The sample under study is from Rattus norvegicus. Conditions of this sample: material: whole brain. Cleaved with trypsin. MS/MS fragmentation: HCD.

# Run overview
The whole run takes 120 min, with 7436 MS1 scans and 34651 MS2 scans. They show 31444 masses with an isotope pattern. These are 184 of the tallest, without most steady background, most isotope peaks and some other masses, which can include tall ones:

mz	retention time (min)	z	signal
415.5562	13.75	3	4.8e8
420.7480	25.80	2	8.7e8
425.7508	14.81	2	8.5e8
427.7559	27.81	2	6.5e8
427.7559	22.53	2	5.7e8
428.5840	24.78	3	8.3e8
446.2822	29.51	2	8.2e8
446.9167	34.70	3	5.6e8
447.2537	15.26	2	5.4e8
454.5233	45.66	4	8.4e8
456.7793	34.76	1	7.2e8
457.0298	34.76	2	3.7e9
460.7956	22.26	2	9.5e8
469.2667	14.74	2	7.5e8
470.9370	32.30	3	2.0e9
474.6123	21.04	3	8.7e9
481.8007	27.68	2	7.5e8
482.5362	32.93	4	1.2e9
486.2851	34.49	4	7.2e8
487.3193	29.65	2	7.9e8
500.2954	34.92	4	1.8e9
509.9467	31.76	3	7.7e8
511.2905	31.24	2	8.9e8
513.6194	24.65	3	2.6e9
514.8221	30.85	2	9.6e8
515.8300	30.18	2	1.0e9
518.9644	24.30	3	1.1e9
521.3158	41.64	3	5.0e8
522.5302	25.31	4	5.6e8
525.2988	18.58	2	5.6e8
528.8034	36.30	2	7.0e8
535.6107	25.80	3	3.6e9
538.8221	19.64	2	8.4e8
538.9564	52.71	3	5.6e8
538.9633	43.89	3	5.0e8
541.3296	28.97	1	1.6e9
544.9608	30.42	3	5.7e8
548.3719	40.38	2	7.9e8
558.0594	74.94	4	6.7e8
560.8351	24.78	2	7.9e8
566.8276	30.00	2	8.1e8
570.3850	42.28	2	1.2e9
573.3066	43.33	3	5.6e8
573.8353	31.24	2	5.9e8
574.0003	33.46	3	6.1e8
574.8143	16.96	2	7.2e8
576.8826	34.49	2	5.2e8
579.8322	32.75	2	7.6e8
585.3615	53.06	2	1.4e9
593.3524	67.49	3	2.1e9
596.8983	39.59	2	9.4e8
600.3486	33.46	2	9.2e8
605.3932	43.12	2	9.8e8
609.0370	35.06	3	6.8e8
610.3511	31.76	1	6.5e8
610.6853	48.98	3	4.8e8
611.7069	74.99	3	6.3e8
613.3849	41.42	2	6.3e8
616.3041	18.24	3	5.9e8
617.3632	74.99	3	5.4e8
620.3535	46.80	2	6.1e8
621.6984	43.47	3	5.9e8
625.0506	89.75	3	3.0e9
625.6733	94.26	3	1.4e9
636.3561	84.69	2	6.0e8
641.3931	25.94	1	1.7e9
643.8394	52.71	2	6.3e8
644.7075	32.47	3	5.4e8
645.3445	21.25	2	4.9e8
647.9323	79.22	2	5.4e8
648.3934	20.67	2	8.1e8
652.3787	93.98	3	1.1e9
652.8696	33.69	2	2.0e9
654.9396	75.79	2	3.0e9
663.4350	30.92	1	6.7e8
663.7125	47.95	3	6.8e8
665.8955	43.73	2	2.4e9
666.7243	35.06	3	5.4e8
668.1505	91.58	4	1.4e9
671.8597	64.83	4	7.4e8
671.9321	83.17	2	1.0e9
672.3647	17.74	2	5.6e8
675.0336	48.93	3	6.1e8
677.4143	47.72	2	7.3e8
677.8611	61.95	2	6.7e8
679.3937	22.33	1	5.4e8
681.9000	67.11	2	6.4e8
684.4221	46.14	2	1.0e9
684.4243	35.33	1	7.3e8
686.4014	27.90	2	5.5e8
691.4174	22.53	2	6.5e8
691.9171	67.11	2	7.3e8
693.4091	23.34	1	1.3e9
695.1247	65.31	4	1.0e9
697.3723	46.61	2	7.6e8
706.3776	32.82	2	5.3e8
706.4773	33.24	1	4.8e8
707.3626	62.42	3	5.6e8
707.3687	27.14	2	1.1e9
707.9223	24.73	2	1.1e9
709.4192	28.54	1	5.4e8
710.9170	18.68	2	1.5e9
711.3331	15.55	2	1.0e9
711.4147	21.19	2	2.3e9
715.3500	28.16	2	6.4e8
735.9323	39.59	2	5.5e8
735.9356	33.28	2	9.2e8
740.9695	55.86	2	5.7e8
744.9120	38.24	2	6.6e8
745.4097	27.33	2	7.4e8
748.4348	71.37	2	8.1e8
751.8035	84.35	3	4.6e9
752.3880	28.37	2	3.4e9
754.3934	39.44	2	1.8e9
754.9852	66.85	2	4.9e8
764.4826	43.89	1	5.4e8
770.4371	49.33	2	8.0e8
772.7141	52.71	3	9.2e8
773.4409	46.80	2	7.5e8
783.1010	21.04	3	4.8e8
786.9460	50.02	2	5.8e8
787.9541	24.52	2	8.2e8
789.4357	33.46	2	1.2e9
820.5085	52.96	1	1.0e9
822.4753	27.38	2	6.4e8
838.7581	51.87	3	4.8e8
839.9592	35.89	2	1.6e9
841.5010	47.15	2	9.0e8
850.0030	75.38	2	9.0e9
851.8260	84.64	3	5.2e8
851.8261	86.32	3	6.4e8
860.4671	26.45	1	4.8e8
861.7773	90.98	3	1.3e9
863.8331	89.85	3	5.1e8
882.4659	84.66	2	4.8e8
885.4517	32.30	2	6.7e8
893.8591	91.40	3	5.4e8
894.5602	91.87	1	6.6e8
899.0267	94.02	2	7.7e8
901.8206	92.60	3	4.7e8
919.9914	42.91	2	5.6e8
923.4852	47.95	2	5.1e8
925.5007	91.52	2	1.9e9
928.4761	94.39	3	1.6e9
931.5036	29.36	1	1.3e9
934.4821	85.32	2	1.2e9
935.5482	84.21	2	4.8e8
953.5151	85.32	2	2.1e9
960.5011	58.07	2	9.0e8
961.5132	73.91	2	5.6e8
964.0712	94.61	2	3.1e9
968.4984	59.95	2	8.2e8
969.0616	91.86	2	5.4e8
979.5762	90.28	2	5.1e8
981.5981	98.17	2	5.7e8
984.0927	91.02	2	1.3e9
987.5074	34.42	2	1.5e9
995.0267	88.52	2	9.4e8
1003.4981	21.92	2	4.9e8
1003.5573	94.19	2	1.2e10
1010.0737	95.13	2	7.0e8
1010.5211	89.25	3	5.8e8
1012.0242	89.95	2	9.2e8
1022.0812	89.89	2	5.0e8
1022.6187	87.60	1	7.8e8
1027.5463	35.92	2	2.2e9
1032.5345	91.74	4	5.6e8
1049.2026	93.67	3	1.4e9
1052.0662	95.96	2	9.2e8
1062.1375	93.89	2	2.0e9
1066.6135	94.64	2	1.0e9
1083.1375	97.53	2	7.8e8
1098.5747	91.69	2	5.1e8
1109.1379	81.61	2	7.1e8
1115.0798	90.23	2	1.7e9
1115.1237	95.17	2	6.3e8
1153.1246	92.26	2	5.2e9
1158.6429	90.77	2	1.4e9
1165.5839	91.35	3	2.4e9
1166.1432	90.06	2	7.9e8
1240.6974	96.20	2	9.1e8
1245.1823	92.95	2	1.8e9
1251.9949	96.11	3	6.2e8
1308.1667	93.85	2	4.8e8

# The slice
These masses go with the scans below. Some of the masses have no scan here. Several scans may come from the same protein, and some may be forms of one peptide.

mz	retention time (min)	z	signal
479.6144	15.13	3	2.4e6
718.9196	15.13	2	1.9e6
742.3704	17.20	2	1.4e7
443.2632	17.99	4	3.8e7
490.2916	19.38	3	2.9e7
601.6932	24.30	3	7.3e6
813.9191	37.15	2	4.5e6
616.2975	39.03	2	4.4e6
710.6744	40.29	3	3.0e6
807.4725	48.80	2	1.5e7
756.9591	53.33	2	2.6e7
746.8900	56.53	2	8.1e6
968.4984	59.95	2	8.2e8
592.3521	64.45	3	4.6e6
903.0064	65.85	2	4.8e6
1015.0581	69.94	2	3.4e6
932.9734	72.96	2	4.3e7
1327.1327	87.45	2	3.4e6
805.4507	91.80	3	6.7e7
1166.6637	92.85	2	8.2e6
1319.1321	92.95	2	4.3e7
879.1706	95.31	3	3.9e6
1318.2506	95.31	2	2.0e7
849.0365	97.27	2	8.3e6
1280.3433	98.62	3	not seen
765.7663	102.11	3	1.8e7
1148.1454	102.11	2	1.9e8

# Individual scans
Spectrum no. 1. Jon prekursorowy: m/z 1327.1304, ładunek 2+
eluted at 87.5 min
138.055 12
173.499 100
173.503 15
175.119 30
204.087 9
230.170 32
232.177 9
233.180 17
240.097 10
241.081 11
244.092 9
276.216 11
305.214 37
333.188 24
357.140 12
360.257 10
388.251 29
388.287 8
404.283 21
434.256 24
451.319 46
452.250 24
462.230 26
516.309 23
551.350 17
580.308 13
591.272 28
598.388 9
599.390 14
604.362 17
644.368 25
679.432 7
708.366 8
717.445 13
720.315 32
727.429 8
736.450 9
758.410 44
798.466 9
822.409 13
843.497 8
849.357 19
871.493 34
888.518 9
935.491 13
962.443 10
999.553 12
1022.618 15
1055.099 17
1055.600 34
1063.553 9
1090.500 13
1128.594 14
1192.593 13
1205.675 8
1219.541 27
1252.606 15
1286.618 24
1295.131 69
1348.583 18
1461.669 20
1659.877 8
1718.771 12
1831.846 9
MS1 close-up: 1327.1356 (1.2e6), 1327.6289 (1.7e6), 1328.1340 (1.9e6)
Identified fragments: 175.119 -> y1, 333.188 -> y3, 462.230 -> y4, 591.272 -> y5, 720.315 -> y6, 849.357 -> y7, 962.443 -> y8, 1090.500 -> y9, 1219.541 -> y10, 1348.583 -> y11, 1461.669 -> y12, 1718.771 -> y14, 1831.846 -> y15, 452.250 -> b1, 580.308 -> b2, 708.366 -> b3, 822.409 -> b4, 935.491 -> b5, 1063.553 -> b6, 1192.593 -> b7, 516.309 -> b2-CH4SO, 644.368 -> b3-CH4SO, 758.410 -> b4-CH4SO, 871.493 -> b5-CH4SO, 999.553 -> b6-CH4SO, 1128.594 -> b7-CH4SO, 1295.131 -> precursor-CH4SO(2+), 305.214 -> cleaved tag
Match: (tmtpro)-M(ox)QQNIQELEEQLEEEESAR
Estimated confidence: 99%

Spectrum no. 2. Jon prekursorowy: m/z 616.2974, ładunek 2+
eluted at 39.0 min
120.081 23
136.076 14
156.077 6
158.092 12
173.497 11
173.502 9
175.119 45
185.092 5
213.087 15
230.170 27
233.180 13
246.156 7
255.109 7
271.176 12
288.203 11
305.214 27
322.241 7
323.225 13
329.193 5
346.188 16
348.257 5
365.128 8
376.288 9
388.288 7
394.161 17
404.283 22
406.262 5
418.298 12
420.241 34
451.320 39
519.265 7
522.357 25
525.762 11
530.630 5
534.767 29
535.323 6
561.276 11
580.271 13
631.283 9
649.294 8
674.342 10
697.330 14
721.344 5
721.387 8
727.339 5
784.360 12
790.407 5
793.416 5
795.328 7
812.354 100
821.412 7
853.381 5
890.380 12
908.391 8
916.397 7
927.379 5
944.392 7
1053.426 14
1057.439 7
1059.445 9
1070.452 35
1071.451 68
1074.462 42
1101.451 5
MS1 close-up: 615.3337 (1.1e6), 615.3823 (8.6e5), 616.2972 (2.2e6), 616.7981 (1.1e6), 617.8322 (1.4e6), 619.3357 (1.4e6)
Identified fragments: 175.119 -> y1, 288.203 -> y2, 812.354 -> y6, 420.241 -> b1, 580.271 -> b2, 727.339 -> b3, 784.360 -> b4, 944.392 -> b5, 158.092 -> y1-NH3, 271.176 -> y2-NH3, 795.328 -> y6-NH3, 916.397 -> a5, 365.128 -> int. C(cam)FG, 120.081 -> Imm-F, 305.214 -> cleaved tag
Match: (tmtpro)-DC(cam)FGC(cam)LR
Estimated confidence: 99%

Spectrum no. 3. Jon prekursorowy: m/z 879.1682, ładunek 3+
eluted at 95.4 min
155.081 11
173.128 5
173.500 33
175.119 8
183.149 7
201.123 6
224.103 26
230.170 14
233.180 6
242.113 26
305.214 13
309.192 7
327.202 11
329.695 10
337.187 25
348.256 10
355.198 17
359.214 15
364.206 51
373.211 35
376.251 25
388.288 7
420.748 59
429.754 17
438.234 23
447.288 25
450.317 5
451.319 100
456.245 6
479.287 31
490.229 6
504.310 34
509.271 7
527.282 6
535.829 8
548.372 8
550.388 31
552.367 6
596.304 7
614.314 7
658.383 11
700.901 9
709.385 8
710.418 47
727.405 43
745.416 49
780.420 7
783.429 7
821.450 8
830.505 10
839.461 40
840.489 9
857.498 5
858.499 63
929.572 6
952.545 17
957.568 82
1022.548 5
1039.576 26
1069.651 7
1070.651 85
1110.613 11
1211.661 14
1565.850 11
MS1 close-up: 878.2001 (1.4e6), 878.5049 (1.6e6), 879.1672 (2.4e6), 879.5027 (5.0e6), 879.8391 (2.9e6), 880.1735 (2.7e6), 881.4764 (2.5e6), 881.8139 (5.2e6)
Identified fragments: 451.319 -> y1, 550.388 -> y2, 710.418 -> y3, 839.461 -> y4, 952.545 -> y5, 1039.576 -> y6, 1110.613 -> y7, 1211.661 -> y8, 1565.850 -> y12, 783.429 -> y12(2+), 376.251 -> b1, 447.288 -> b2, 504.310 -> b3, 658.383 -> b5, 745.416 -> b6, 858.499 -> b7, 957.568 -> b8, 1070.651 -> b9, 821.450 -> y4-H2O, 1022.548 -> y6-NH3, 727.405 -> b6-H2O, 840.489 -> b7-H2O, 348.256 -> a1, 830.505 -> a7, 929.572 -> a8, 155.081 -> int. GP, 173.128 -> int. SL-CO, 201.123 -> int. SL, 224.103 -> int. PGS-H2O, 242.113 -> int. PGS, 355.198 -> int. PGSL, 456.245 -> int. PGSLT, 527.282 -> int. PGSLTA, 305.214 -> cleaved tag
Match: (tmtpro)-AAGPGSLVLPGSLTASLEC(cam)VK(tmtpro)
Estimated confidence: 99%

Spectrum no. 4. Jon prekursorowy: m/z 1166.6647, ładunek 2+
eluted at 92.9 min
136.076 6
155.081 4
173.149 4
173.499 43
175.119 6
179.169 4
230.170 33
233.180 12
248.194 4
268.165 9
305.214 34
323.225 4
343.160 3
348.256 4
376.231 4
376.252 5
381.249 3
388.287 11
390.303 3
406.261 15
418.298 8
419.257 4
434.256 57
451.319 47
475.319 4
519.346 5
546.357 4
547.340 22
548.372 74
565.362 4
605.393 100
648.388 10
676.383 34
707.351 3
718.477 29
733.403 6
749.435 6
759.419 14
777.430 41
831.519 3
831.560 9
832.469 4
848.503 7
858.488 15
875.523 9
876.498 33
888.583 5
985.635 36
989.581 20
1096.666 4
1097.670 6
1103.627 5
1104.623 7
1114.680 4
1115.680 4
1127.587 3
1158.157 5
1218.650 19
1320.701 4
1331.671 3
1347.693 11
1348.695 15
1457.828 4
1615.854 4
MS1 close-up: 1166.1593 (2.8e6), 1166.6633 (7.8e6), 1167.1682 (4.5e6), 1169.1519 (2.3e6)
Identified fragments: 451.319 -> y1, 548.372 -> y2, 605.393 -> y3, 718.477 -> y4, 831.560 -> y5, 888.583 -> y6, 985.635 -> y7, 1114.680 -> y8, 434.256 -> b1, 547.340 -> b2, 676.383 -> b3, 777.430 -> b4, 876.498 -> b5, 989.581 -> b6, 1103.627 -> b7, 1218.650 -> b8, 1347.693 -> b9, 1096.666 -> y8-H2O, 759.419 -> b4-H2O, 858.488 -> b5-H2O, 406.261 -> a1, 519.346 -> a2, 648.388 -> a3, 749.435 -> a4, 848.503 -> a5, 1158.157 -> precursor-NH3(2+), 155.081 -> int. PG, 268.165 -> int. PGL, 343.160 -> int. LND, 381.249 -> int. PGLL, 305.214 -> cleaved tag, 1115.680 -> y8 13C, 1348.695 -> b9 13C
Match: (tmtpro)-ELETVLNDEPGLLGPK(tmtpro)
Estimated confidence: 99%

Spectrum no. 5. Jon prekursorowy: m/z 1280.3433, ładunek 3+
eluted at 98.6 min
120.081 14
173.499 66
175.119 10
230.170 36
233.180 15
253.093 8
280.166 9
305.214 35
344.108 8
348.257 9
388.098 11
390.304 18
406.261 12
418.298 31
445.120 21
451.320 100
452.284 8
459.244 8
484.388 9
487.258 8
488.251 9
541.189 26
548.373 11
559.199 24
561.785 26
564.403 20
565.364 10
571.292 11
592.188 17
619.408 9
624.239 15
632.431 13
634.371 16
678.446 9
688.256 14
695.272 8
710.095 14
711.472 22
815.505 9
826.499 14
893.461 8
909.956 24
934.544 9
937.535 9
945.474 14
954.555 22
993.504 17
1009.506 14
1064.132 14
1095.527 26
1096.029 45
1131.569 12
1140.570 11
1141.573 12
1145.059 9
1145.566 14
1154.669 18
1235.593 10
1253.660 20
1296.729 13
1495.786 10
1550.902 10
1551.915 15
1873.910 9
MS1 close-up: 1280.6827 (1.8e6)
Identified fragments: 451.320 -> y1, 564.403 -> y2, 711.472 -> y3, 826.499 -> y4, 954.555 -> y5, 1154.669 -> y7, 1550.902 -> y11, 418.298 -> b1, 634.371 -> b3, 993.504 -> b6, 1140.570 -> b7, 1253.660 -> b8, 1495.786 -> b10, 909.956 -> b13(2+), 945.474 -> b14(2+), 1009.506 -> b15(2+), 1095.527 -> b17(2+), 1145.059 -> b18(2+), 937.535 -> y5-NH3, 390.304 -> a1, 120.081 -> Imm-F, 305.214 -> cleaved tag, 1096.029 -> b17(2+) 13C, 1141.573 -> b7 13C, 1145.566 -> b18(2+) 13C, 1551.915 -> y11 13C
Match: (tmtpro)-LESEETFILEAHDAQGDVPVTVTVQDFLK(tmtpro)
Estimated confidence: 99%

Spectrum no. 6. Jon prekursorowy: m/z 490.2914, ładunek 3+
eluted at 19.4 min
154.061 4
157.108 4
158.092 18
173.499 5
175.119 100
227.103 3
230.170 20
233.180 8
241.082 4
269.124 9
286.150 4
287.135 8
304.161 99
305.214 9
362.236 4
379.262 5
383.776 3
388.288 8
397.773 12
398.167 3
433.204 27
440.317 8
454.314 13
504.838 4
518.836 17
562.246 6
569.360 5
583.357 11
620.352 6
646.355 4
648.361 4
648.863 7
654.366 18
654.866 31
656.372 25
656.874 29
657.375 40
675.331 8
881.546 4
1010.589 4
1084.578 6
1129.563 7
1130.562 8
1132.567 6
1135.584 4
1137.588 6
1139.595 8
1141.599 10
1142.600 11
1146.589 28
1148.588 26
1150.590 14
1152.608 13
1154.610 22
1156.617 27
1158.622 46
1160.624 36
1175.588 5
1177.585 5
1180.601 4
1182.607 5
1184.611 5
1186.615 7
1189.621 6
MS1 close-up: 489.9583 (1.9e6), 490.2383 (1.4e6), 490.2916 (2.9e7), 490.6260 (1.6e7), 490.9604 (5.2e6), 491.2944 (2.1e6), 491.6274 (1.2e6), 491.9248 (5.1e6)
Identified fragments: 175.119 -> y1, 304.161 -> y2, 433.204 -> y3, 562.246 -> y4, 675.331 -> y5, 362.236 -> b1, 397.773 -> b2(2+), 454.314 -> b3(2+), 518.836 -> b4(2+), 583.357 -> b5(2+), 157.108 -> y1-H2O, 158.092 -> y1-NH3, 286.150 -> y2-H2O, 287.135 -> y2-NH3, 305.214 -> cleaved tag
Match: (tmtpro)-GK(tmtpro)LEEER
Estimated confidence: 99%

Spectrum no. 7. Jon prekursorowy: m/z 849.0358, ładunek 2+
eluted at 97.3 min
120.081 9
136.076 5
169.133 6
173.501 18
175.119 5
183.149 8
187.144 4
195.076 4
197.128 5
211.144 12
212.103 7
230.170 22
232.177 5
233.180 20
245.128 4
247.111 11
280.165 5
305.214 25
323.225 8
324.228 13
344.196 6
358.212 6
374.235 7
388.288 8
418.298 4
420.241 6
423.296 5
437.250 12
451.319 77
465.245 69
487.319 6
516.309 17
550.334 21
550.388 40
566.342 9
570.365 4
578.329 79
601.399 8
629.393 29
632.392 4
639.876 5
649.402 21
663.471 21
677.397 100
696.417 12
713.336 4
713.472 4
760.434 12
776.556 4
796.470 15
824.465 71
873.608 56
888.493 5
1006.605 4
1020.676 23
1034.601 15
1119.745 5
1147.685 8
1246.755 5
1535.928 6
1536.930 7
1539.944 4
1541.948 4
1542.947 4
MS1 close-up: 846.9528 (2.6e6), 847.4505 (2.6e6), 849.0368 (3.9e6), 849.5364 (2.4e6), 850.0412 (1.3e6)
Identified fragments: 451.319 -> y1, 550.388 -> y2, 663.471 -> y3, 776.556 -> y4, 873.608 -> y5, 1020.676 -> y6, 1119.745 -> y7, 465.245 -> b1, 578.329 -> b2, 677.397 -> b3, 824.465 -> b4, 1034.601 -> b6, 1147.685 -> b7, 1246.755 -> b8, 437.250 -> a1, 550.334 -> a2, 649.402 -> a3, 796.470 -> a4, 1006.605 -> a6, 183.149 -> int. PL-CO, 211.144 -> int. PL, 245.128 -> int. FP, 324.228 -> int. PLI, 344.196 -> int. VFP, 358.212 -> int. FPL, 423.296 -> int. PLIV, 120.081 -> Imm-F, 305.214 -> cleaved tag
Match: (tmtpro)-C(cam)LVFPLIVK(tmtpro)
Estimated confidence: 99%

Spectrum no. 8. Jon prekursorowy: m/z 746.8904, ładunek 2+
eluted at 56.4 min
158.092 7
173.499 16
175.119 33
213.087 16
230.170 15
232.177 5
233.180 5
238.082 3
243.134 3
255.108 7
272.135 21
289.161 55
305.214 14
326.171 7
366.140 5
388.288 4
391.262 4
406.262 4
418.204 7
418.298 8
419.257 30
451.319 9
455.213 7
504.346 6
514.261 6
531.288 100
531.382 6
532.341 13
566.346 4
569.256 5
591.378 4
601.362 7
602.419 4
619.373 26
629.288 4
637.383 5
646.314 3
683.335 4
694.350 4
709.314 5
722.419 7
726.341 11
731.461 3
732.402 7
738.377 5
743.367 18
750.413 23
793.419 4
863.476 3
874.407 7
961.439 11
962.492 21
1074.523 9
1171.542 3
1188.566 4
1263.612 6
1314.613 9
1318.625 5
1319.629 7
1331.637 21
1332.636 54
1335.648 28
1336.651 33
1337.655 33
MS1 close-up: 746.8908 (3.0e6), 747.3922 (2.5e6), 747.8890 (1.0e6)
Identified fragments: 175.119 -> y1, 289.161 -> y2, 418.204 -> y3, 531.288 -> y4, 646.314 -> y5, 743.367 -> y6, 874.407 -> y7, 961.439 -> y8, 1074.523 -> y9, 419.257 -> b1, 532.341 -> b2, 619.373 -> b3, 750.413 -> b4, 962.492 -> b6, 158.092 -> y1-NH3, 272.135 -> y2-NH3, 514.261 -> y4-NH3, 629.288 -> y5-NH3, 726.341 -> y6-NH3, 601.362 -> b3-H2O, 732.402 -> b4-H2O, 391.262 -> a1, 504.346 -> a2, 591.378 -> a3, 722.419 -> a4, 738.377 -> precursor-NH3(2+), 213.087 -> int. PD, 243.134 -> int. LE, 326.171 -> int. PDL, 455.213 -> int. PDLE, 569.256 -> int. PDLEN, 305.214 -> cleaved tag
Match: (tmtpro)-NLSMPDLENR
Estimated confidence: 99%

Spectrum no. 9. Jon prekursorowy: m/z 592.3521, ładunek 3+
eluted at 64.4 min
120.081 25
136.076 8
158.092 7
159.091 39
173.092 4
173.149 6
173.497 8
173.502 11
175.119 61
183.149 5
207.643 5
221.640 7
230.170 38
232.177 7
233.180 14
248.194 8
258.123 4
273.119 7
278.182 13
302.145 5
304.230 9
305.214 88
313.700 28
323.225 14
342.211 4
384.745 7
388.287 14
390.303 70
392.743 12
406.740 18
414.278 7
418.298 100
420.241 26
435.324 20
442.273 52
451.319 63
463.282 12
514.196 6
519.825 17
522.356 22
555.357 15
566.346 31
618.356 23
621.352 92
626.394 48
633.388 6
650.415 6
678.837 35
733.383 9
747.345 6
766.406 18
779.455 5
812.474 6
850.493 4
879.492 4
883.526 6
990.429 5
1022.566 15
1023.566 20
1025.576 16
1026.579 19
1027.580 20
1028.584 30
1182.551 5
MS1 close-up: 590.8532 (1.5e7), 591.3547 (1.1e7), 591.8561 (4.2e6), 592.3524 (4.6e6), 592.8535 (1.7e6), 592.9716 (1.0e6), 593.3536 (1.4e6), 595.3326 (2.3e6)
Identified fragments: 451.319 -> y1, 522.356 -> y2, 650.415 -> y3, 779.455 -> y4, 850.493 -> y5, 442.273 -> b1, 221.640 -> b1(2+), 555.357 -> b2, 278.182 -> b2(2+), 626.394 -> b3, 313.700 -> b3(2+), 812.474 -> b4, 406.740 -> b4(2+), 463.282 -> b5(2+), 633.388 -> y3-NH3, 414.278 -> a1, 159.091 -> Imm-W, 305.214 -> cleaved tag
Match: (tmtpro)-HIAWLAEQAK(tmtpro)
Estimated confidence: 99%

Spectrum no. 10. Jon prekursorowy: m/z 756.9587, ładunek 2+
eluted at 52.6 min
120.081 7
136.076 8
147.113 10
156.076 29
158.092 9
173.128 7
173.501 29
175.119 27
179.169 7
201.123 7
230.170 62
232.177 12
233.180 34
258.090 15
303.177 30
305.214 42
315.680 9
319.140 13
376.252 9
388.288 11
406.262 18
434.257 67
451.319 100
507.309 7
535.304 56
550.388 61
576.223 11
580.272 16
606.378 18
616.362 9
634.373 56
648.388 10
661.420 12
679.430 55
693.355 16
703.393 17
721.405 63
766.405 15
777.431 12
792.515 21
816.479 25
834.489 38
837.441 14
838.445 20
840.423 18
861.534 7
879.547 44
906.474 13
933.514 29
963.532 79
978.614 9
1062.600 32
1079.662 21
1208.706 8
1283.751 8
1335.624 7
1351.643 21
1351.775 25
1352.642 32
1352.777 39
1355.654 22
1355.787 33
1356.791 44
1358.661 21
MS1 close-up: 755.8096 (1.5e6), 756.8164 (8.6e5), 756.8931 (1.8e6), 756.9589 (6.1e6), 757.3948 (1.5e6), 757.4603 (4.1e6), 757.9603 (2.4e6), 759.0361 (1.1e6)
Identified fragments: 451.319 -> y1, 550.388 -> y2, 679.430 -> y3, 792.515 -> y4, 879.547 -> y5, 978.614 -> y6, 1079.662 -> y7, 434.257 -> b1, 535.304 -> b2, 634.373 -> b3, 721.405 -> b4, 834.489 -> b5, 963.532 -> b6, 1062.600 -> b7, 661.420 -> y3-H2O, 861.534 -> y5-H2O, 616.362 -> b3-H2O, 703.393 -> b4-H2O, 816.479 -> b5-H2O, 406.262 -> a1, 507.309 -> a2, 606.378 -> a3, 173.128 -> int. TV-CO, 201.123 -> int. TV, 305.214 -> cleaved tag
Match: (tmtpro)-ETVSIEVK(tmtpro)
Estimated confidence: 99%

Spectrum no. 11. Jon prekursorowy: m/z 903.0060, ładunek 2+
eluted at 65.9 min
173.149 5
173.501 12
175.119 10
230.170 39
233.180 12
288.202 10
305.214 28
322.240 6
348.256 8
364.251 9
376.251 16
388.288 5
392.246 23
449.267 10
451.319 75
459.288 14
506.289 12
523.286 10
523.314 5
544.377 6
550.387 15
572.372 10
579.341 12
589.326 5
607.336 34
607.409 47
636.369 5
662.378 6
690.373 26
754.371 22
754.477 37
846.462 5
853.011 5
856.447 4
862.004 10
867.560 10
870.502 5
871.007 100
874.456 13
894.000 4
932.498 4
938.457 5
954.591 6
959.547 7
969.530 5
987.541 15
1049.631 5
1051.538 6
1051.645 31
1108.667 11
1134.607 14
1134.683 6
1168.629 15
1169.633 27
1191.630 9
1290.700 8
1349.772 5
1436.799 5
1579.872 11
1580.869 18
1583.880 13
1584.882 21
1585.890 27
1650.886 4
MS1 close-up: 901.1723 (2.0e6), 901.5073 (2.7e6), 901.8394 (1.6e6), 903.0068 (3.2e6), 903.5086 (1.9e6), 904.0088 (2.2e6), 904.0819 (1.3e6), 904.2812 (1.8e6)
Identified fragments: 451.319 -> y1, 550.387 -> y2, 607.409 -> y3, 754.477 -> y4, 867.560 -> y5, 954.591 -> y6, 1051.645 -> y7, 392.246 -> b1, 449.267 -> b2, 506.289 -> b3, 607.336 -> b4, 754.371 -> b5, 938.457 -> b7, 1051.538 -> b8, 1134.683 -> y8-CH4SO, 1349.772 -> y11-CH4SO, 589.326 -> b4-H2O, 690.373 -> b5-CH4SO, 874.456 -> b7-CH4SO, 987.541 -> b8-CH4SO, 1134.607 -> b9-CH4SO, 1191.630 -> b10-CH4SO, 1290.700 -> b11-CH4SO, 364.251 -> a1, 579.341 -> a4, 871.007 -> precursor-CH4SO(2+), 894.000 -> precursor-H2O(2+), 305.214 -> cleaved tag
Match: (tmtpro)-SGGTM(ox)PSIFGVK(tmtpro)
Estimated confidence: 99%

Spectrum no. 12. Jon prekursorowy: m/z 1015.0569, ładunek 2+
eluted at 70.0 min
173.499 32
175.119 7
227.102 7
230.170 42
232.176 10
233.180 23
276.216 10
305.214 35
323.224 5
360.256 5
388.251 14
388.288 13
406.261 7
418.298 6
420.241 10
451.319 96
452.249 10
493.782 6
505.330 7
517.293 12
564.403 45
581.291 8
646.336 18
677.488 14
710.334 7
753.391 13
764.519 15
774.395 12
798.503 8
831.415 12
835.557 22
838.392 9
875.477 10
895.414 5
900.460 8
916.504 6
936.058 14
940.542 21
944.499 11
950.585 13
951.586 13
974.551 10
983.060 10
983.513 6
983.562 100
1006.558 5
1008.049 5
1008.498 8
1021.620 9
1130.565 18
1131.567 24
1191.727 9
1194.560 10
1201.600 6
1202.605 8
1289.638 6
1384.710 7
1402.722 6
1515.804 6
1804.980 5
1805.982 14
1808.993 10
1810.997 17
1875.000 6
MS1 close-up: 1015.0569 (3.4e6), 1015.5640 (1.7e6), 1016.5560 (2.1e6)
Identified fragments: 451.319 -> y1, 564.403 -> y2, 677.488 -> y3, 764.519 -> y4, 835.557 -> y5, 950.585 -> y6, 1021.620 -> y7, 1191.727 -> y9, 452.249 -> b1, 581.291 -> b2, 710.334 -> b3, 838.392 -> b4, 895.414 -> b5, 1008.498 -> b6, 1194.560 -> b8, 517.293 -> b2-CH4SO, 646.336 -> b3-CH4SO, 774.395 -> b4-CH4SO, 831.415 -> b5-CH4SO, 944.499 -> b6-CH4SO, 1130.565 -> b8-CH4SO, 1201.600 -> b9-CH4SO, 983.060 -> precursor-CH4SO(2+), 305.214 -> cleaved tag, 951.586 -> y6 13C, 1131.567 -> b8-CH4SO 13C, 1202.605 -> b9-CH4SO 13C
Match: (tmtpro)-M(ox)EEQGLADASLLK(tmtpro)
Estimated confidence: 99%

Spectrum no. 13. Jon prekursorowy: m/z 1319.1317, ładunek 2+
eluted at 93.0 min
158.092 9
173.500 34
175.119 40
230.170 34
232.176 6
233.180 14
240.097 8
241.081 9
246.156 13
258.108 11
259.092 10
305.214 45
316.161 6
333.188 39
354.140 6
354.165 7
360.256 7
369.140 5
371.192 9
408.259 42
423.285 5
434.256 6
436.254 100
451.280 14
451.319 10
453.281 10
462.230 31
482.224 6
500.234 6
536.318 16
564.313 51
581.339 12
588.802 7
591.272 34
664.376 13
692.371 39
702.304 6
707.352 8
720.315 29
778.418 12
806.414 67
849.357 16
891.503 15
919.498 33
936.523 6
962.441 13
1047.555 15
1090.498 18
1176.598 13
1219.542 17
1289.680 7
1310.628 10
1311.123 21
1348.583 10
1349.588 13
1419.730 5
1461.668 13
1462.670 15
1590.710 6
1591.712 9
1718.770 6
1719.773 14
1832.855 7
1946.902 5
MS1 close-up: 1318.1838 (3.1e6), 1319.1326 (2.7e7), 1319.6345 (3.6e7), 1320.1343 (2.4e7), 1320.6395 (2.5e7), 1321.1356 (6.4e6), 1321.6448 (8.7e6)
Against scan 1, this peptide measures about 16.00 Da lighter. Recurring here: that scan's y6, y7, y8, y9, y10, y11, y12 and y14. Moved by the same mass: scan 1's b1 to 436.254, b2 to 564.313, b3 to 692.371, b4 to 806.414, b5 to 919.498.
Identified fragments: 175.119 -> y1, 246.156 -> y2, 333.188 -> y3, 462.230 -> y4, 591.272 -> y5, 720.315 -> y6, 849.357 -> y7, 962.441 -> y8, 1090.498 -> y9, 1219.542 -> y10, 1348.583 -> y11, 1461.668 -> y12, 1590.710 -> y13, 1718.770 -> y14, 436.254 -> b1, 564.313 -> b2, 692.371 -> b3, 806.414 -> b4, 919.498 -> b5, 1047.555 -> b6, 1176.598 -> b7, 1289.680 -> b8, 158.092 -> y1-NH3, 316.161 -> y3-NH3, 702.304 -> y6-H2O, 408.259 -> a1, 536.318 -> a2, 664.376 -> a3, 778.418 -> a4, 891.503 -> a5, 1310.628 -> precursor-NH3(2+), 240.097 -> int. QE-H2O, 241.081 -> int. EE-H2O, 258.108 -> int. QE, 259.092 -> int. EE, 371.192 -> int. IQE, 500.234 -> int. QELE, 305.214 -> cleaved tag, 1311.123 -> precursor-NH3(2+) 13C, 1349.588 -> y11 13C, 1462.670 -> y12 13C, 1591.712 -> y13 13C
Match: (tmtpro)-MQQNIQELEEQLEEEESAR
Estimated confidence: 99%

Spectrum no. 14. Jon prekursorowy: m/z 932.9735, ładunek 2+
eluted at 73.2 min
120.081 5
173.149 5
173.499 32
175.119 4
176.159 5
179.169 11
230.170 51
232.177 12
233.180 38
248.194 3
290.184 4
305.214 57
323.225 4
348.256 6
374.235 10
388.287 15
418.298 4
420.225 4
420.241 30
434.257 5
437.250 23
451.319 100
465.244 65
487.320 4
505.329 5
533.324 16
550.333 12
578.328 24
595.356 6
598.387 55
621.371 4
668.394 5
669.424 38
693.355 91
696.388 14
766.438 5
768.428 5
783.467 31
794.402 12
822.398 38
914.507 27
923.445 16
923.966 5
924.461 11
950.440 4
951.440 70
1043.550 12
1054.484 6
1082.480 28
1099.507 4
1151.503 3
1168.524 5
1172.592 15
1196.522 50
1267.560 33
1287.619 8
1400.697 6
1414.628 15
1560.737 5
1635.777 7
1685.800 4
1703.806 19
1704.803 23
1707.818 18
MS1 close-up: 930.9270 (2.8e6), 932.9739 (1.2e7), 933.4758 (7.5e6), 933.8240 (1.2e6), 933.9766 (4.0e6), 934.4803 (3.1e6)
Identified fragments: 451.319 -> y1, 598.387 -> y2, 669.424 -> y3, 783.467 -> y4, 914.507 -> y5, 1043.550 -> y6, 1172.592 -> y7, 1287.619 -> y8, 1400.697 -> y9, 465.244 -> b1, 578.328 -> b2, 693.355 -> b3, 822.398 -> b4, 951.440 -> b5, 1082.480 -> b6, 1196.522 -> b7, 1267.560 -> b8, 1414.628 -> b9, 766.438 -> y4-NH3, 437.250 -> a1, 550.333 -> a2, 794.402 -> a4, 923.445 -> a5, 1054.484 -> a6, 1168.524 -> a7, 923.966 -> precursor-H2O(2+), 924.461 -> precursor-NH3(2+), 120.081 -> Imm-F, 305.214 -> cleaved tag
Match: (tmtpro)-C(cam)LDEEMNAFK(tmtpro)
Estimated confidence: 99%

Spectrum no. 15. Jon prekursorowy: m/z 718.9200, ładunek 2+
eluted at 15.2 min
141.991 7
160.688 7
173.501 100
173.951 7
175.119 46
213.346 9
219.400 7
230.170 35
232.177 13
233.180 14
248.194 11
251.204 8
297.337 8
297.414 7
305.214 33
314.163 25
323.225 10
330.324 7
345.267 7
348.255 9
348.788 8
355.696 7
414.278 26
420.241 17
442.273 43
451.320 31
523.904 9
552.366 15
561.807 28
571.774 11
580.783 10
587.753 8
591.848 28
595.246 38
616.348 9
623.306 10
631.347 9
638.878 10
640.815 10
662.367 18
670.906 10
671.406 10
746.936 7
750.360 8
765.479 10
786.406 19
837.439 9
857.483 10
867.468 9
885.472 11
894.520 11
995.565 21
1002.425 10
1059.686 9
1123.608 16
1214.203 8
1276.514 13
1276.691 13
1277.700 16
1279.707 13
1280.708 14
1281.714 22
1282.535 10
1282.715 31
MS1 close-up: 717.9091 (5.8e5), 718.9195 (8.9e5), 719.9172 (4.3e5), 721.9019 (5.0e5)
Identified fragments: 451.320 -> y1, 552.366 -> y2, 765.479 -> y4, 894.520 -> y5, 995.565 -> y6, 442.273 -> b1, 786.406 -> b4, 885.472 -> b5, 867.468 -> b5-H2O, 414.278 -> a1, 857.483 -> a5, 305.214 -> cleaved tag
Match: (tmtpro)-HTENVTK(tmtpro)
Estimated confidence: 85%

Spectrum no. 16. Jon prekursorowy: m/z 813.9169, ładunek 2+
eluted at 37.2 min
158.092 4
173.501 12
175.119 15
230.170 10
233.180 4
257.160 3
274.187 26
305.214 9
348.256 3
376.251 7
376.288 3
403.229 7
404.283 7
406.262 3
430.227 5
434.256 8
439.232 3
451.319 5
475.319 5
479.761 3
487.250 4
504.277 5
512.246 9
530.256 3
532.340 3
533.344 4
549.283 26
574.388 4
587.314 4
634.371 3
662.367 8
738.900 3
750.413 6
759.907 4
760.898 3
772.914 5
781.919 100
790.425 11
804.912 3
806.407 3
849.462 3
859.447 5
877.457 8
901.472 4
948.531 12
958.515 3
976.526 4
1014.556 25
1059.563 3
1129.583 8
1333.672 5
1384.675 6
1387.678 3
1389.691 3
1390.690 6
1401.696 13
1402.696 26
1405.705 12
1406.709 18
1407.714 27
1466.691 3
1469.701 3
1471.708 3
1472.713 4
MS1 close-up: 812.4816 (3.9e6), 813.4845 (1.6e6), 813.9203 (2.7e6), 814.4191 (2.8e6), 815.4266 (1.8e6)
Identified fragments: 175.119 -> y1, 274.187 -> y2, 403.229 -> y3, 504.277 -> y4, 434.256 -> b1, 549.283 -> b2, 662.367 -> b3, 790.425 -> b4, 877.457 -> b5, 976.526 -> b6, 158.092 -> y1-NH3, 257.160 -> y2-NH3, 487.250 -> y4-NH3, 587.314 -> y5-CH4SO, 901.472 -> y8-CH4SO, 1014.556 -> y9-CH4SO, 1129.583 -> y10-CH4SO, 859.447 -> b5-H2O, 958.515 -> b6-H2O, 1059.563 -> b7-CH4SO, 406.262 -> a1, 634.371 -> a3, 849.462 -> a5, 948.531 -> a6, 781.919 -> precursor-CH4SO(2+), 804.912 -> precursor-H2O(2+), 305.214 -> cleaved tag
Match: (tmtpro)-EDIQSVM(ox)TEVR
Estimated confidence: 99%

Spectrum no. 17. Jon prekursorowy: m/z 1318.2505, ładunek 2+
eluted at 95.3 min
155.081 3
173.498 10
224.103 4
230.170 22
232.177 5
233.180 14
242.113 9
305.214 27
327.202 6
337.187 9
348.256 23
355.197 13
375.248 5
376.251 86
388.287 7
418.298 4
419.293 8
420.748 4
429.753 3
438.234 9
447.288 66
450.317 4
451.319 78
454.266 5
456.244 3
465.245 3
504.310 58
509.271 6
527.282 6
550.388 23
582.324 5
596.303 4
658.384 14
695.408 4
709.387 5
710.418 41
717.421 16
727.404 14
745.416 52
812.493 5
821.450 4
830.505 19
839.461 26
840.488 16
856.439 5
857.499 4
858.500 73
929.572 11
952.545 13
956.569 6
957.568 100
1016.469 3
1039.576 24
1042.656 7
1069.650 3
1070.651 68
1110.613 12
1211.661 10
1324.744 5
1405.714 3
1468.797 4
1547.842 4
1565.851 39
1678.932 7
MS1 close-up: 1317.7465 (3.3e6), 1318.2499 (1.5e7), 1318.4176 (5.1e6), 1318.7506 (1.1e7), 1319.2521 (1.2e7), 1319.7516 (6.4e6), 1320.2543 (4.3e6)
Same neutral mass as scan 3, in a different charge state and at about the same time. Shared peaks include scan 3's y2, y3, y4, y5, y6, y7, y8 and y12.
Identified fragments: 451.319 -> y1, 550.388 -> y2, 710.418 -> y3, 839.461 -> y4, 952.545 -> y5, 1039.576 -> y6, 1110.613 -> y7, 1211.661 -> y8, 1324.744 -> y9, 1468.797 -> y11, 1565.851 -> y12, 1678.932 -> y13, 376.251 -> b1, 447.288 -> b2, 504.310 -> b3, 658.384 -> b5, 745.416 -> b6, 858.500 -> b7, 957.568 -> b8, 1070.651 -> b9, 821.450 -> y4-H2O, 1547.842 -> y12-H2O, 727.404 -> b6-H2O, 840.488 -> b7-H2O, 348.256 -> a1, 419.293 -> a2, 717.421 -> a6, 830.505 -> a7, 929.572 -> a8, 1042.656 -> a9, 155.081 -> int. GP, 224.103 -> int. PGS-H2O, 242.113 -> int. PGS, 355.197 -> int. PGSL, 454.266 -> int. PGSLV, 456.244 -> int. PGSLT, 527.282 -> int. PGSLTA, 305.214 -> cleaved tag
Match: (tmtpro)-AAGPGSLVLPGSLTASLEC(cam)VK(tmtpro)
Estimated confidence: 99%

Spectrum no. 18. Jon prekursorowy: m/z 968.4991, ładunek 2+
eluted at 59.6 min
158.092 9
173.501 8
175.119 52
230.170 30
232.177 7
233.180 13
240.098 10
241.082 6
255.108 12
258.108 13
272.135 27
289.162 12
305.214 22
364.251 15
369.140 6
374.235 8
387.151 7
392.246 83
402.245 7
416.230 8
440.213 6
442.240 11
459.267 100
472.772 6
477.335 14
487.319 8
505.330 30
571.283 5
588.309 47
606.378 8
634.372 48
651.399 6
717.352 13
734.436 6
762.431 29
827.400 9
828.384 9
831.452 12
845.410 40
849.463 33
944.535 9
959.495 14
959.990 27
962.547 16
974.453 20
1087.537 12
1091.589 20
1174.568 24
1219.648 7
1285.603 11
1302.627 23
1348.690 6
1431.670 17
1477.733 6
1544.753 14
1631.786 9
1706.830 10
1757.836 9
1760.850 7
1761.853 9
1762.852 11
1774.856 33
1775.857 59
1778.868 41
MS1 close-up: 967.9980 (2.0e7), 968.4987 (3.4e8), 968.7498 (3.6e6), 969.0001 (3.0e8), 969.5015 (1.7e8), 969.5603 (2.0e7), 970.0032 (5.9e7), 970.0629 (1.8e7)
Identified fragments: 175.119 -> y1, 289.162 -> y2, 402.245 -> y3, 459.267 -> y4, 588.309 -> y5, 717.352 -> y6, 845.410 -> y7, 974.453 -> y8, 1087.537 -> y9, 1174.568 -> y10, 1302.627 -> y11, 1431.670 -> y12, 1544.753 -> y13, 392.246 -> b1, 505.330 -> b2, 634.372 -> b3, 762.431 -> b4, 849.463 -> b5, 962.547 -> b6, 1091.589 -> b7, 1219.648 -> b8, 1348.690 -> b9, 1477.733 -> b10, 158.092 -> y1-NH3, 272.135 -> y2-NH3, 442.240 -> y4-NH3, 571.283 -> y5-NH3, 827.400 -> y7-H2O, 828.384 -> y7-NH3, 1285.603 -> y11-NH3, 487.319 -> b2-H2O, 831.452 -> b5-H2O, 944.535 -> b6-H2O, 364.251 -> a1, 477.335 -> a2, 606.378 -> a3, 734.436 -> a4, 959.495 -> precursor-H2O(2+), 959.990 -> precursor-NH3(2+), 240.098 -> int. EQ-H2O, 258.108 -> int. EQ, 369.140 -> int. EQE-H2O, 387.151 -> int. EQE, 305.214 -> cleaved tag
Match: (tmtpro)-SIEQSIEQEEGLNR
Estimated confidence: 99%

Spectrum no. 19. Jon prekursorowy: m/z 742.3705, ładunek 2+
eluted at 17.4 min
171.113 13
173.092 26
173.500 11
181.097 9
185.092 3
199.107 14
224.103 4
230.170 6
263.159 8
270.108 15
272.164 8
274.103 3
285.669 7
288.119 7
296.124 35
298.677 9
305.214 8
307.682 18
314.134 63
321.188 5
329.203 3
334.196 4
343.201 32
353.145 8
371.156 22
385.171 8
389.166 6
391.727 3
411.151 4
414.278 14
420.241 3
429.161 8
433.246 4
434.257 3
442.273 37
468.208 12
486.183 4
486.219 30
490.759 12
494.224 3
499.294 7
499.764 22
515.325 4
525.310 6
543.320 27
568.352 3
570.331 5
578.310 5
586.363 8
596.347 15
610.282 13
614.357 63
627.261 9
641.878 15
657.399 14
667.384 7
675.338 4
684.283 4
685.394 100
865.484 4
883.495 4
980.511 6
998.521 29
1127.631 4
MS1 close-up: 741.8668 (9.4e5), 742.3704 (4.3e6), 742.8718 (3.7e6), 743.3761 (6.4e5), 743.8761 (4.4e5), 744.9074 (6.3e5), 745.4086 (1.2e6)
Identified fragments: 173.092 -> y2, 288.119 -> y3, 389.166 -> y4, 486.219 -> y5, 442.273 -> b1, 543.320 -> b2, 614.357 -> b3, 685.394 -> b4, 883.495 -> b6, 998.521 -> b7, 499.764 -> b7(2+), 270.108 -> y3-H2O, 371.156 -> y4-H2O, 468.208 -> y5-H2O, 684.283 -> y7-H2O, 525.310 -> b2-H2O, 596.347 -> b3-H2O, 667.384 -> b4-H2O, 865.484 -> b6-H2O, 433.246 -> b6-H2O(2+), 980.511 -> b7-H2O, 490.759 -> b7-H2O(2+), 414.278 -> a1, 515.325 -> a2, 586.363 -> a3, 657.399 -> a4, 171.113 -> int. PT-CO, 181.097 -> int. PT-H2O, 199.107 -> int. PT, 274.103 -> int. TDG, 296.124 -> int. PTD-H2O, 314.134 -> int. PTD, 385.171 -> int. APTD, 429.161 -> int. DPTD, 627.261 -> int. PTDPTD, 305.214 -> cleaved tag
Match: (tmtpro)-HTAAPTDPTDGP
Estimated confidence: 99%

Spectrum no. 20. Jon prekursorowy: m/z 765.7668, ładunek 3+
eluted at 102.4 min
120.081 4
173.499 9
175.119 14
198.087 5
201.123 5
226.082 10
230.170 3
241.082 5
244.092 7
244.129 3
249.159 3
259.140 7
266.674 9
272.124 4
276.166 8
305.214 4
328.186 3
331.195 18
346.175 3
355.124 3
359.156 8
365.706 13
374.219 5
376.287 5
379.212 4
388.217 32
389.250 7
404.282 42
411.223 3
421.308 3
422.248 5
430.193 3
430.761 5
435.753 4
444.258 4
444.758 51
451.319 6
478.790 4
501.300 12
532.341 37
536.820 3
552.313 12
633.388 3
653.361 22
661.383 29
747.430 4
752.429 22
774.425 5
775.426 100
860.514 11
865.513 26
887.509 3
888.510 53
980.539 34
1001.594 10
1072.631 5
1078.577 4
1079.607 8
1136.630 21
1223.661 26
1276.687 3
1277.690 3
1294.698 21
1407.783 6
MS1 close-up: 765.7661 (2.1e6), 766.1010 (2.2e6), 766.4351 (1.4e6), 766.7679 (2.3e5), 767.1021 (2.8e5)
Identified fragments: 175.119 -> y1, 276.166 -> y2, 389.250 -> y3, 552.313 -> y4, 653.361 -> y5, 752.429 -> y6, 865.513 -> y7, 980.539 -> y8, 1079.607 -> y9, 1136.630 -> y10, 1223.661 -> y11, 1294.698 -> y12, 1407.783 -> y13, 404.282 -> b1, 532.341 -> b2, 661.383 -> b3, 775.426 -> b4, 888.510 -> b5, 1001.594 -> b6, 1072.631 -> b7, 259.140 -> y2-NH3, 1276.687 -> y12-H2O, 376.287 -> a1, 633.388 -> a3, 747.430 -> a4, 860.514 -> a5, 201.123 -> int. VT, 226.082 -> int. EN-H2O, 244.092 -> int. EN, 244.129 -> int. SGV, 272.124 -> int. GVD, 328.186 -> int. VDL, 359.156 -> int. SGVD, 305.214 -> cleaved tag, 1277.690 -> y12-H2O 13C
Match: (tmtpro)-VQENLLASGVDLVTYITR
Estimated confidence: 99%

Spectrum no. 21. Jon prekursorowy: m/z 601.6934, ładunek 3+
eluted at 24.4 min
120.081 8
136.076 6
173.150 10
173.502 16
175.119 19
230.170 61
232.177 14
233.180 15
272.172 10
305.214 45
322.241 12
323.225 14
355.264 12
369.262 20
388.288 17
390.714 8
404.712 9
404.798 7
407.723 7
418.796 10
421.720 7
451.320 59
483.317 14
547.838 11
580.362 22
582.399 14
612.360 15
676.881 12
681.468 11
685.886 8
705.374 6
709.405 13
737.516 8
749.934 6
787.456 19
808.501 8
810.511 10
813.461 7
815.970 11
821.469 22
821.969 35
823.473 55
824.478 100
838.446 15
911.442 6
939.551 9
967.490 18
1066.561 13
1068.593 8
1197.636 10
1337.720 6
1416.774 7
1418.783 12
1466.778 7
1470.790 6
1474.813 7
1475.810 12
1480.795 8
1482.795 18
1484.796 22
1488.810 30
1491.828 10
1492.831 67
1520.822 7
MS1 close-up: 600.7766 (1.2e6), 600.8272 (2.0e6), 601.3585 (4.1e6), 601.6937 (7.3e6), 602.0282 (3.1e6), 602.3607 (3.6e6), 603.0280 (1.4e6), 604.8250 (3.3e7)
Identified fragments: 451.320 -> y1, 580.362 -> y2, 709.405 -> y3, 838.446 -> y4, 967.490 -> y5, 1066.561 -> y6, 737.516 -> b1, 369.262 -> b1(2+), 418.796 -> b2(2+), 483.317 -> b3(2+), 547.838 -> b4(2+), 612.360 -> b5(2+), 676.881 -> b6(2+), 305.214 -> cleaved tag
Match: (tmtpro)-K(tmtpro)VEEEEK(tmtpro)
Estimated confidence: 99%

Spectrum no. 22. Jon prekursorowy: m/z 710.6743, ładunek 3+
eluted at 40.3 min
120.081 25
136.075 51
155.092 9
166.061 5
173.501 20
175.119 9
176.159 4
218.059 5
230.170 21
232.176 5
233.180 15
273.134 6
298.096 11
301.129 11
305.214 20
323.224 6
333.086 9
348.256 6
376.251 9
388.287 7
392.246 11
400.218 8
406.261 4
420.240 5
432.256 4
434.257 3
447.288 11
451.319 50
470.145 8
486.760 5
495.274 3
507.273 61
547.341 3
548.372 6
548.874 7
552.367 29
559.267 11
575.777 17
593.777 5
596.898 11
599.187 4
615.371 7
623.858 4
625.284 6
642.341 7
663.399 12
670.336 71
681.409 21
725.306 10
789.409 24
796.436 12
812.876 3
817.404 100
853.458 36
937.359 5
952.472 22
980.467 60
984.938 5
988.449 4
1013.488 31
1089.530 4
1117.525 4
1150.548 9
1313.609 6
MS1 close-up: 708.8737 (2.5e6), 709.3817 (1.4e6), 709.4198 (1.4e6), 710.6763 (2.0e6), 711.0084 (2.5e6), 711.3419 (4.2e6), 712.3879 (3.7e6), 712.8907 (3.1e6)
Identified fragments: 451.319 -> y1, 552.367 -> y2, 681.409 -> y3, 796.436 -> y4, 853.458 -> y5, 1013.488 -> y6, 1150.548 -> y7, 575.777 -> y7(2+), 1313.609 -> y8, 392.246 -> b1, 507.273 -> b2, 670.336 -> b3, 817.404 -> b4, 980.467 -> b5, 1117.525 -> b6, 559.267 -> b6(2+), 725.306 -> b9(2+), 663.399 -> y3-H2O, 642.341 -> a3, 789.409 -> a4, 952.472 -> a5, 1089.530 -> a6, 218.059 -> int. C(cam)G, 273.134 -> int. YH-CO, 298.096 -> int. HC(cam), 301.129 -> int. YH, 333.086 -> int. C(cam)GD, 470.145 -> int. HC(cam)GD, 120.081 -> Imm-F, 136.075 -> Imm-Y, 305.214 -> cleaved tag
Match: (tmtpro)-SDYFYHC(cam)GDETK(tmtpro)
Estimated confidence: 99%

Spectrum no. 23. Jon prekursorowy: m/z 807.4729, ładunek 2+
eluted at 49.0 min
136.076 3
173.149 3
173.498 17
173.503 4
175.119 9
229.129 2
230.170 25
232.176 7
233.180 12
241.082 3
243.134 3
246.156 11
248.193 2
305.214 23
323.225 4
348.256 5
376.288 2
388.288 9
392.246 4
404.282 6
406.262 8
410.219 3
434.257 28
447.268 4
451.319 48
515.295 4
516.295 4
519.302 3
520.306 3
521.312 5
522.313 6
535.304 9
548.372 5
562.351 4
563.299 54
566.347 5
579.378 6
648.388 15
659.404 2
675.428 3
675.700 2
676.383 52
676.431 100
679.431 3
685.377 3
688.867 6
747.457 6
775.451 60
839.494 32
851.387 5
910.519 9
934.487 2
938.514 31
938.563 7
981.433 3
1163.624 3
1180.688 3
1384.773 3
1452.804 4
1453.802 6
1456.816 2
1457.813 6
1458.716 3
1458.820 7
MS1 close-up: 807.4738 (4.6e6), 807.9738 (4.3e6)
Identified fragments: 451.319 -> y1, 579.378 -> y2, 676.431 -> y3, 839.494 -> y4, 938.563 -> y5, 1180.688 -> y7, 434.257 -> b1, 563.299 -> b2, 676.383 -> b3, 775.451 -> b4, 938.514 -> b5, 1163.624 -> b7, 562.351 -> y2-NH3, 659.404 -> y3-NH3, 406.262 -> a1, 535.304 -> a2, 648.388 -> a3, 747.457 -> a4, 910.519 -> a5, 243.134 -> int. EI, 136.076 -> Imm-Y, 305.214 -> cleaved tag
Match: (tmtpro)-EEIVYPQK(tmtpro)
Estimated confidence: 99%

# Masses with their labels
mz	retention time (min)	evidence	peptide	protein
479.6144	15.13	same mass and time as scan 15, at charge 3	(tmtpro)-HTENVTK(tmtpro)	Nckap1l
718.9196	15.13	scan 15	(tmtpro)-HTENVTK(tmtpro)	Nckap1l
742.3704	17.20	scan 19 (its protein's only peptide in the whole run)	(tmtpro)-HTAAPTDPTDGP	Plp2 (rests on one peptide)
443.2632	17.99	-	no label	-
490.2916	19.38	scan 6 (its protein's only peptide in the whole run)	(tmtpro)-GK(tmtpro)LEEER	Gnb5 (or a close relative) (rests on one peptide)
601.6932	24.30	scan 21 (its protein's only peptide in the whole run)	(tmtpro)-K(tmtpro)VEEEEK(tmtpro)	Gigyf2 (rests on one peptide)
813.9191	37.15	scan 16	(tmtpro)-EDIQSVM(ox)TEVR	Copb1
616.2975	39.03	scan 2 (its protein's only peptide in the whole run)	(tmtpro)-DC(cam)FGC(cam)LR	Banf1 (rests on one peptide)
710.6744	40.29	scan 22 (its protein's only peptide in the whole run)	(tmtpro)-SDYFYHC(cam)GDETK(tmtpro)	Spred1 (rests on one peptide)
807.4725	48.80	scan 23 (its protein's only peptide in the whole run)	(tmtpro)-EEIVYPQK(tmtpro)	Xpr1 (rests on one peptide)
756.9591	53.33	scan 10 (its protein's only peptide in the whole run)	(tmtpro)-ETVSIEVK(tmtpro)	Mecp2 (rests on one peptide)
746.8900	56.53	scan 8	(tmtpro)-NLSMPDLENR	Sntb2
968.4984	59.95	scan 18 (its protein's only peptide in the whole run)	(tmtpro)-SIEQSIEQEEGLNR	Stx1a (rests on one peptide)
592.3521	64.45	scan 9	(tmtpro)-HIAWLAEQAK(tmtpro)	Sntb2
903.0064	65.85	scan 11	(tmtpro)-SGGTM(ox)PSIFGVK(tmtpro)	Amer2
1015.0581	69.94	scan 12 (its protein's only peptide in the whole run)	(tmtpro)-M(ox)EEQGLADASLLK(tmtpro)	Atxn10 (rests on one peptide)
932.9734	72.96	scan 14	(tmtpro)-C(cam)LDEEMNAFK(tmtpro)	Septin6
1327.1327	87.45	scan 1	(tmtpro)-M(ox)QQNIQELEEQLEEEESAR	Myh9
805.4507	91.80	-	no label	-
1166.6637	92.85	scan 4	(tmtpro)-ELETVLNDEPGLLGPK(tmtpro)	Nckap1l
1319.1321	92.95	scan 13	(tmtpro)-MQQNIQELEEQLEEEESAR	Myh9
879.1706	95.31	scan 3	(tmtpro)-AAGPGSLVLPGSLTASLEC(cam)VK(tmtpro)	Amer2
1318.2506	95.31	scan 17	(tmtpro)-AAGPGSLVLPGSLTASLEC(cam)VK(tmtpro)	Amer2
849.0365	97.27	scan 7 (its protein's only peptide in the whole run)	(tmtpro)-C(cam)LVFPLIVK(tmtpro)	Oxa1l (rests on one peptide)
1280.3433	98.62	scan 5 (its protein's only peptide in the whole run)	(tmtpro)-LESEETFILEAHDAQGDVPVTVTVQDFLK(tmtpro)	C3 (rests on one peptide)
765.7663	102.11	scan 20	(tmtpro)-VQENLLASGVDLVTYITR	Atp6v1c1
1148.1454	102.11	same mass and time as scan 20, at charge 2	(tmtpro)-VQENLLASGVDLVTYITR	Atp6v1c1

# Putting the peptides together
- Scans 3, 11 and 17: 2 peptides of APC membrane recruitment protein 2 (Amer2, A0A0G2JWK6). These scans cover residues 70-81 and 211-231 of its 614 residues.
- Scans 4 and 15: 2 peptides of NCK associated protein 1 like (Nckap1l, A0ABK0L3V1). These scans cover residues 350-365 and 386-392 of its 1172 residues.
- Scans 8 and 9: 2 peptides of Beta-2-syntrophin (Sntb2, D3ZMX6). These scans cover residues 281-290 and 353-362 of its 565 residues.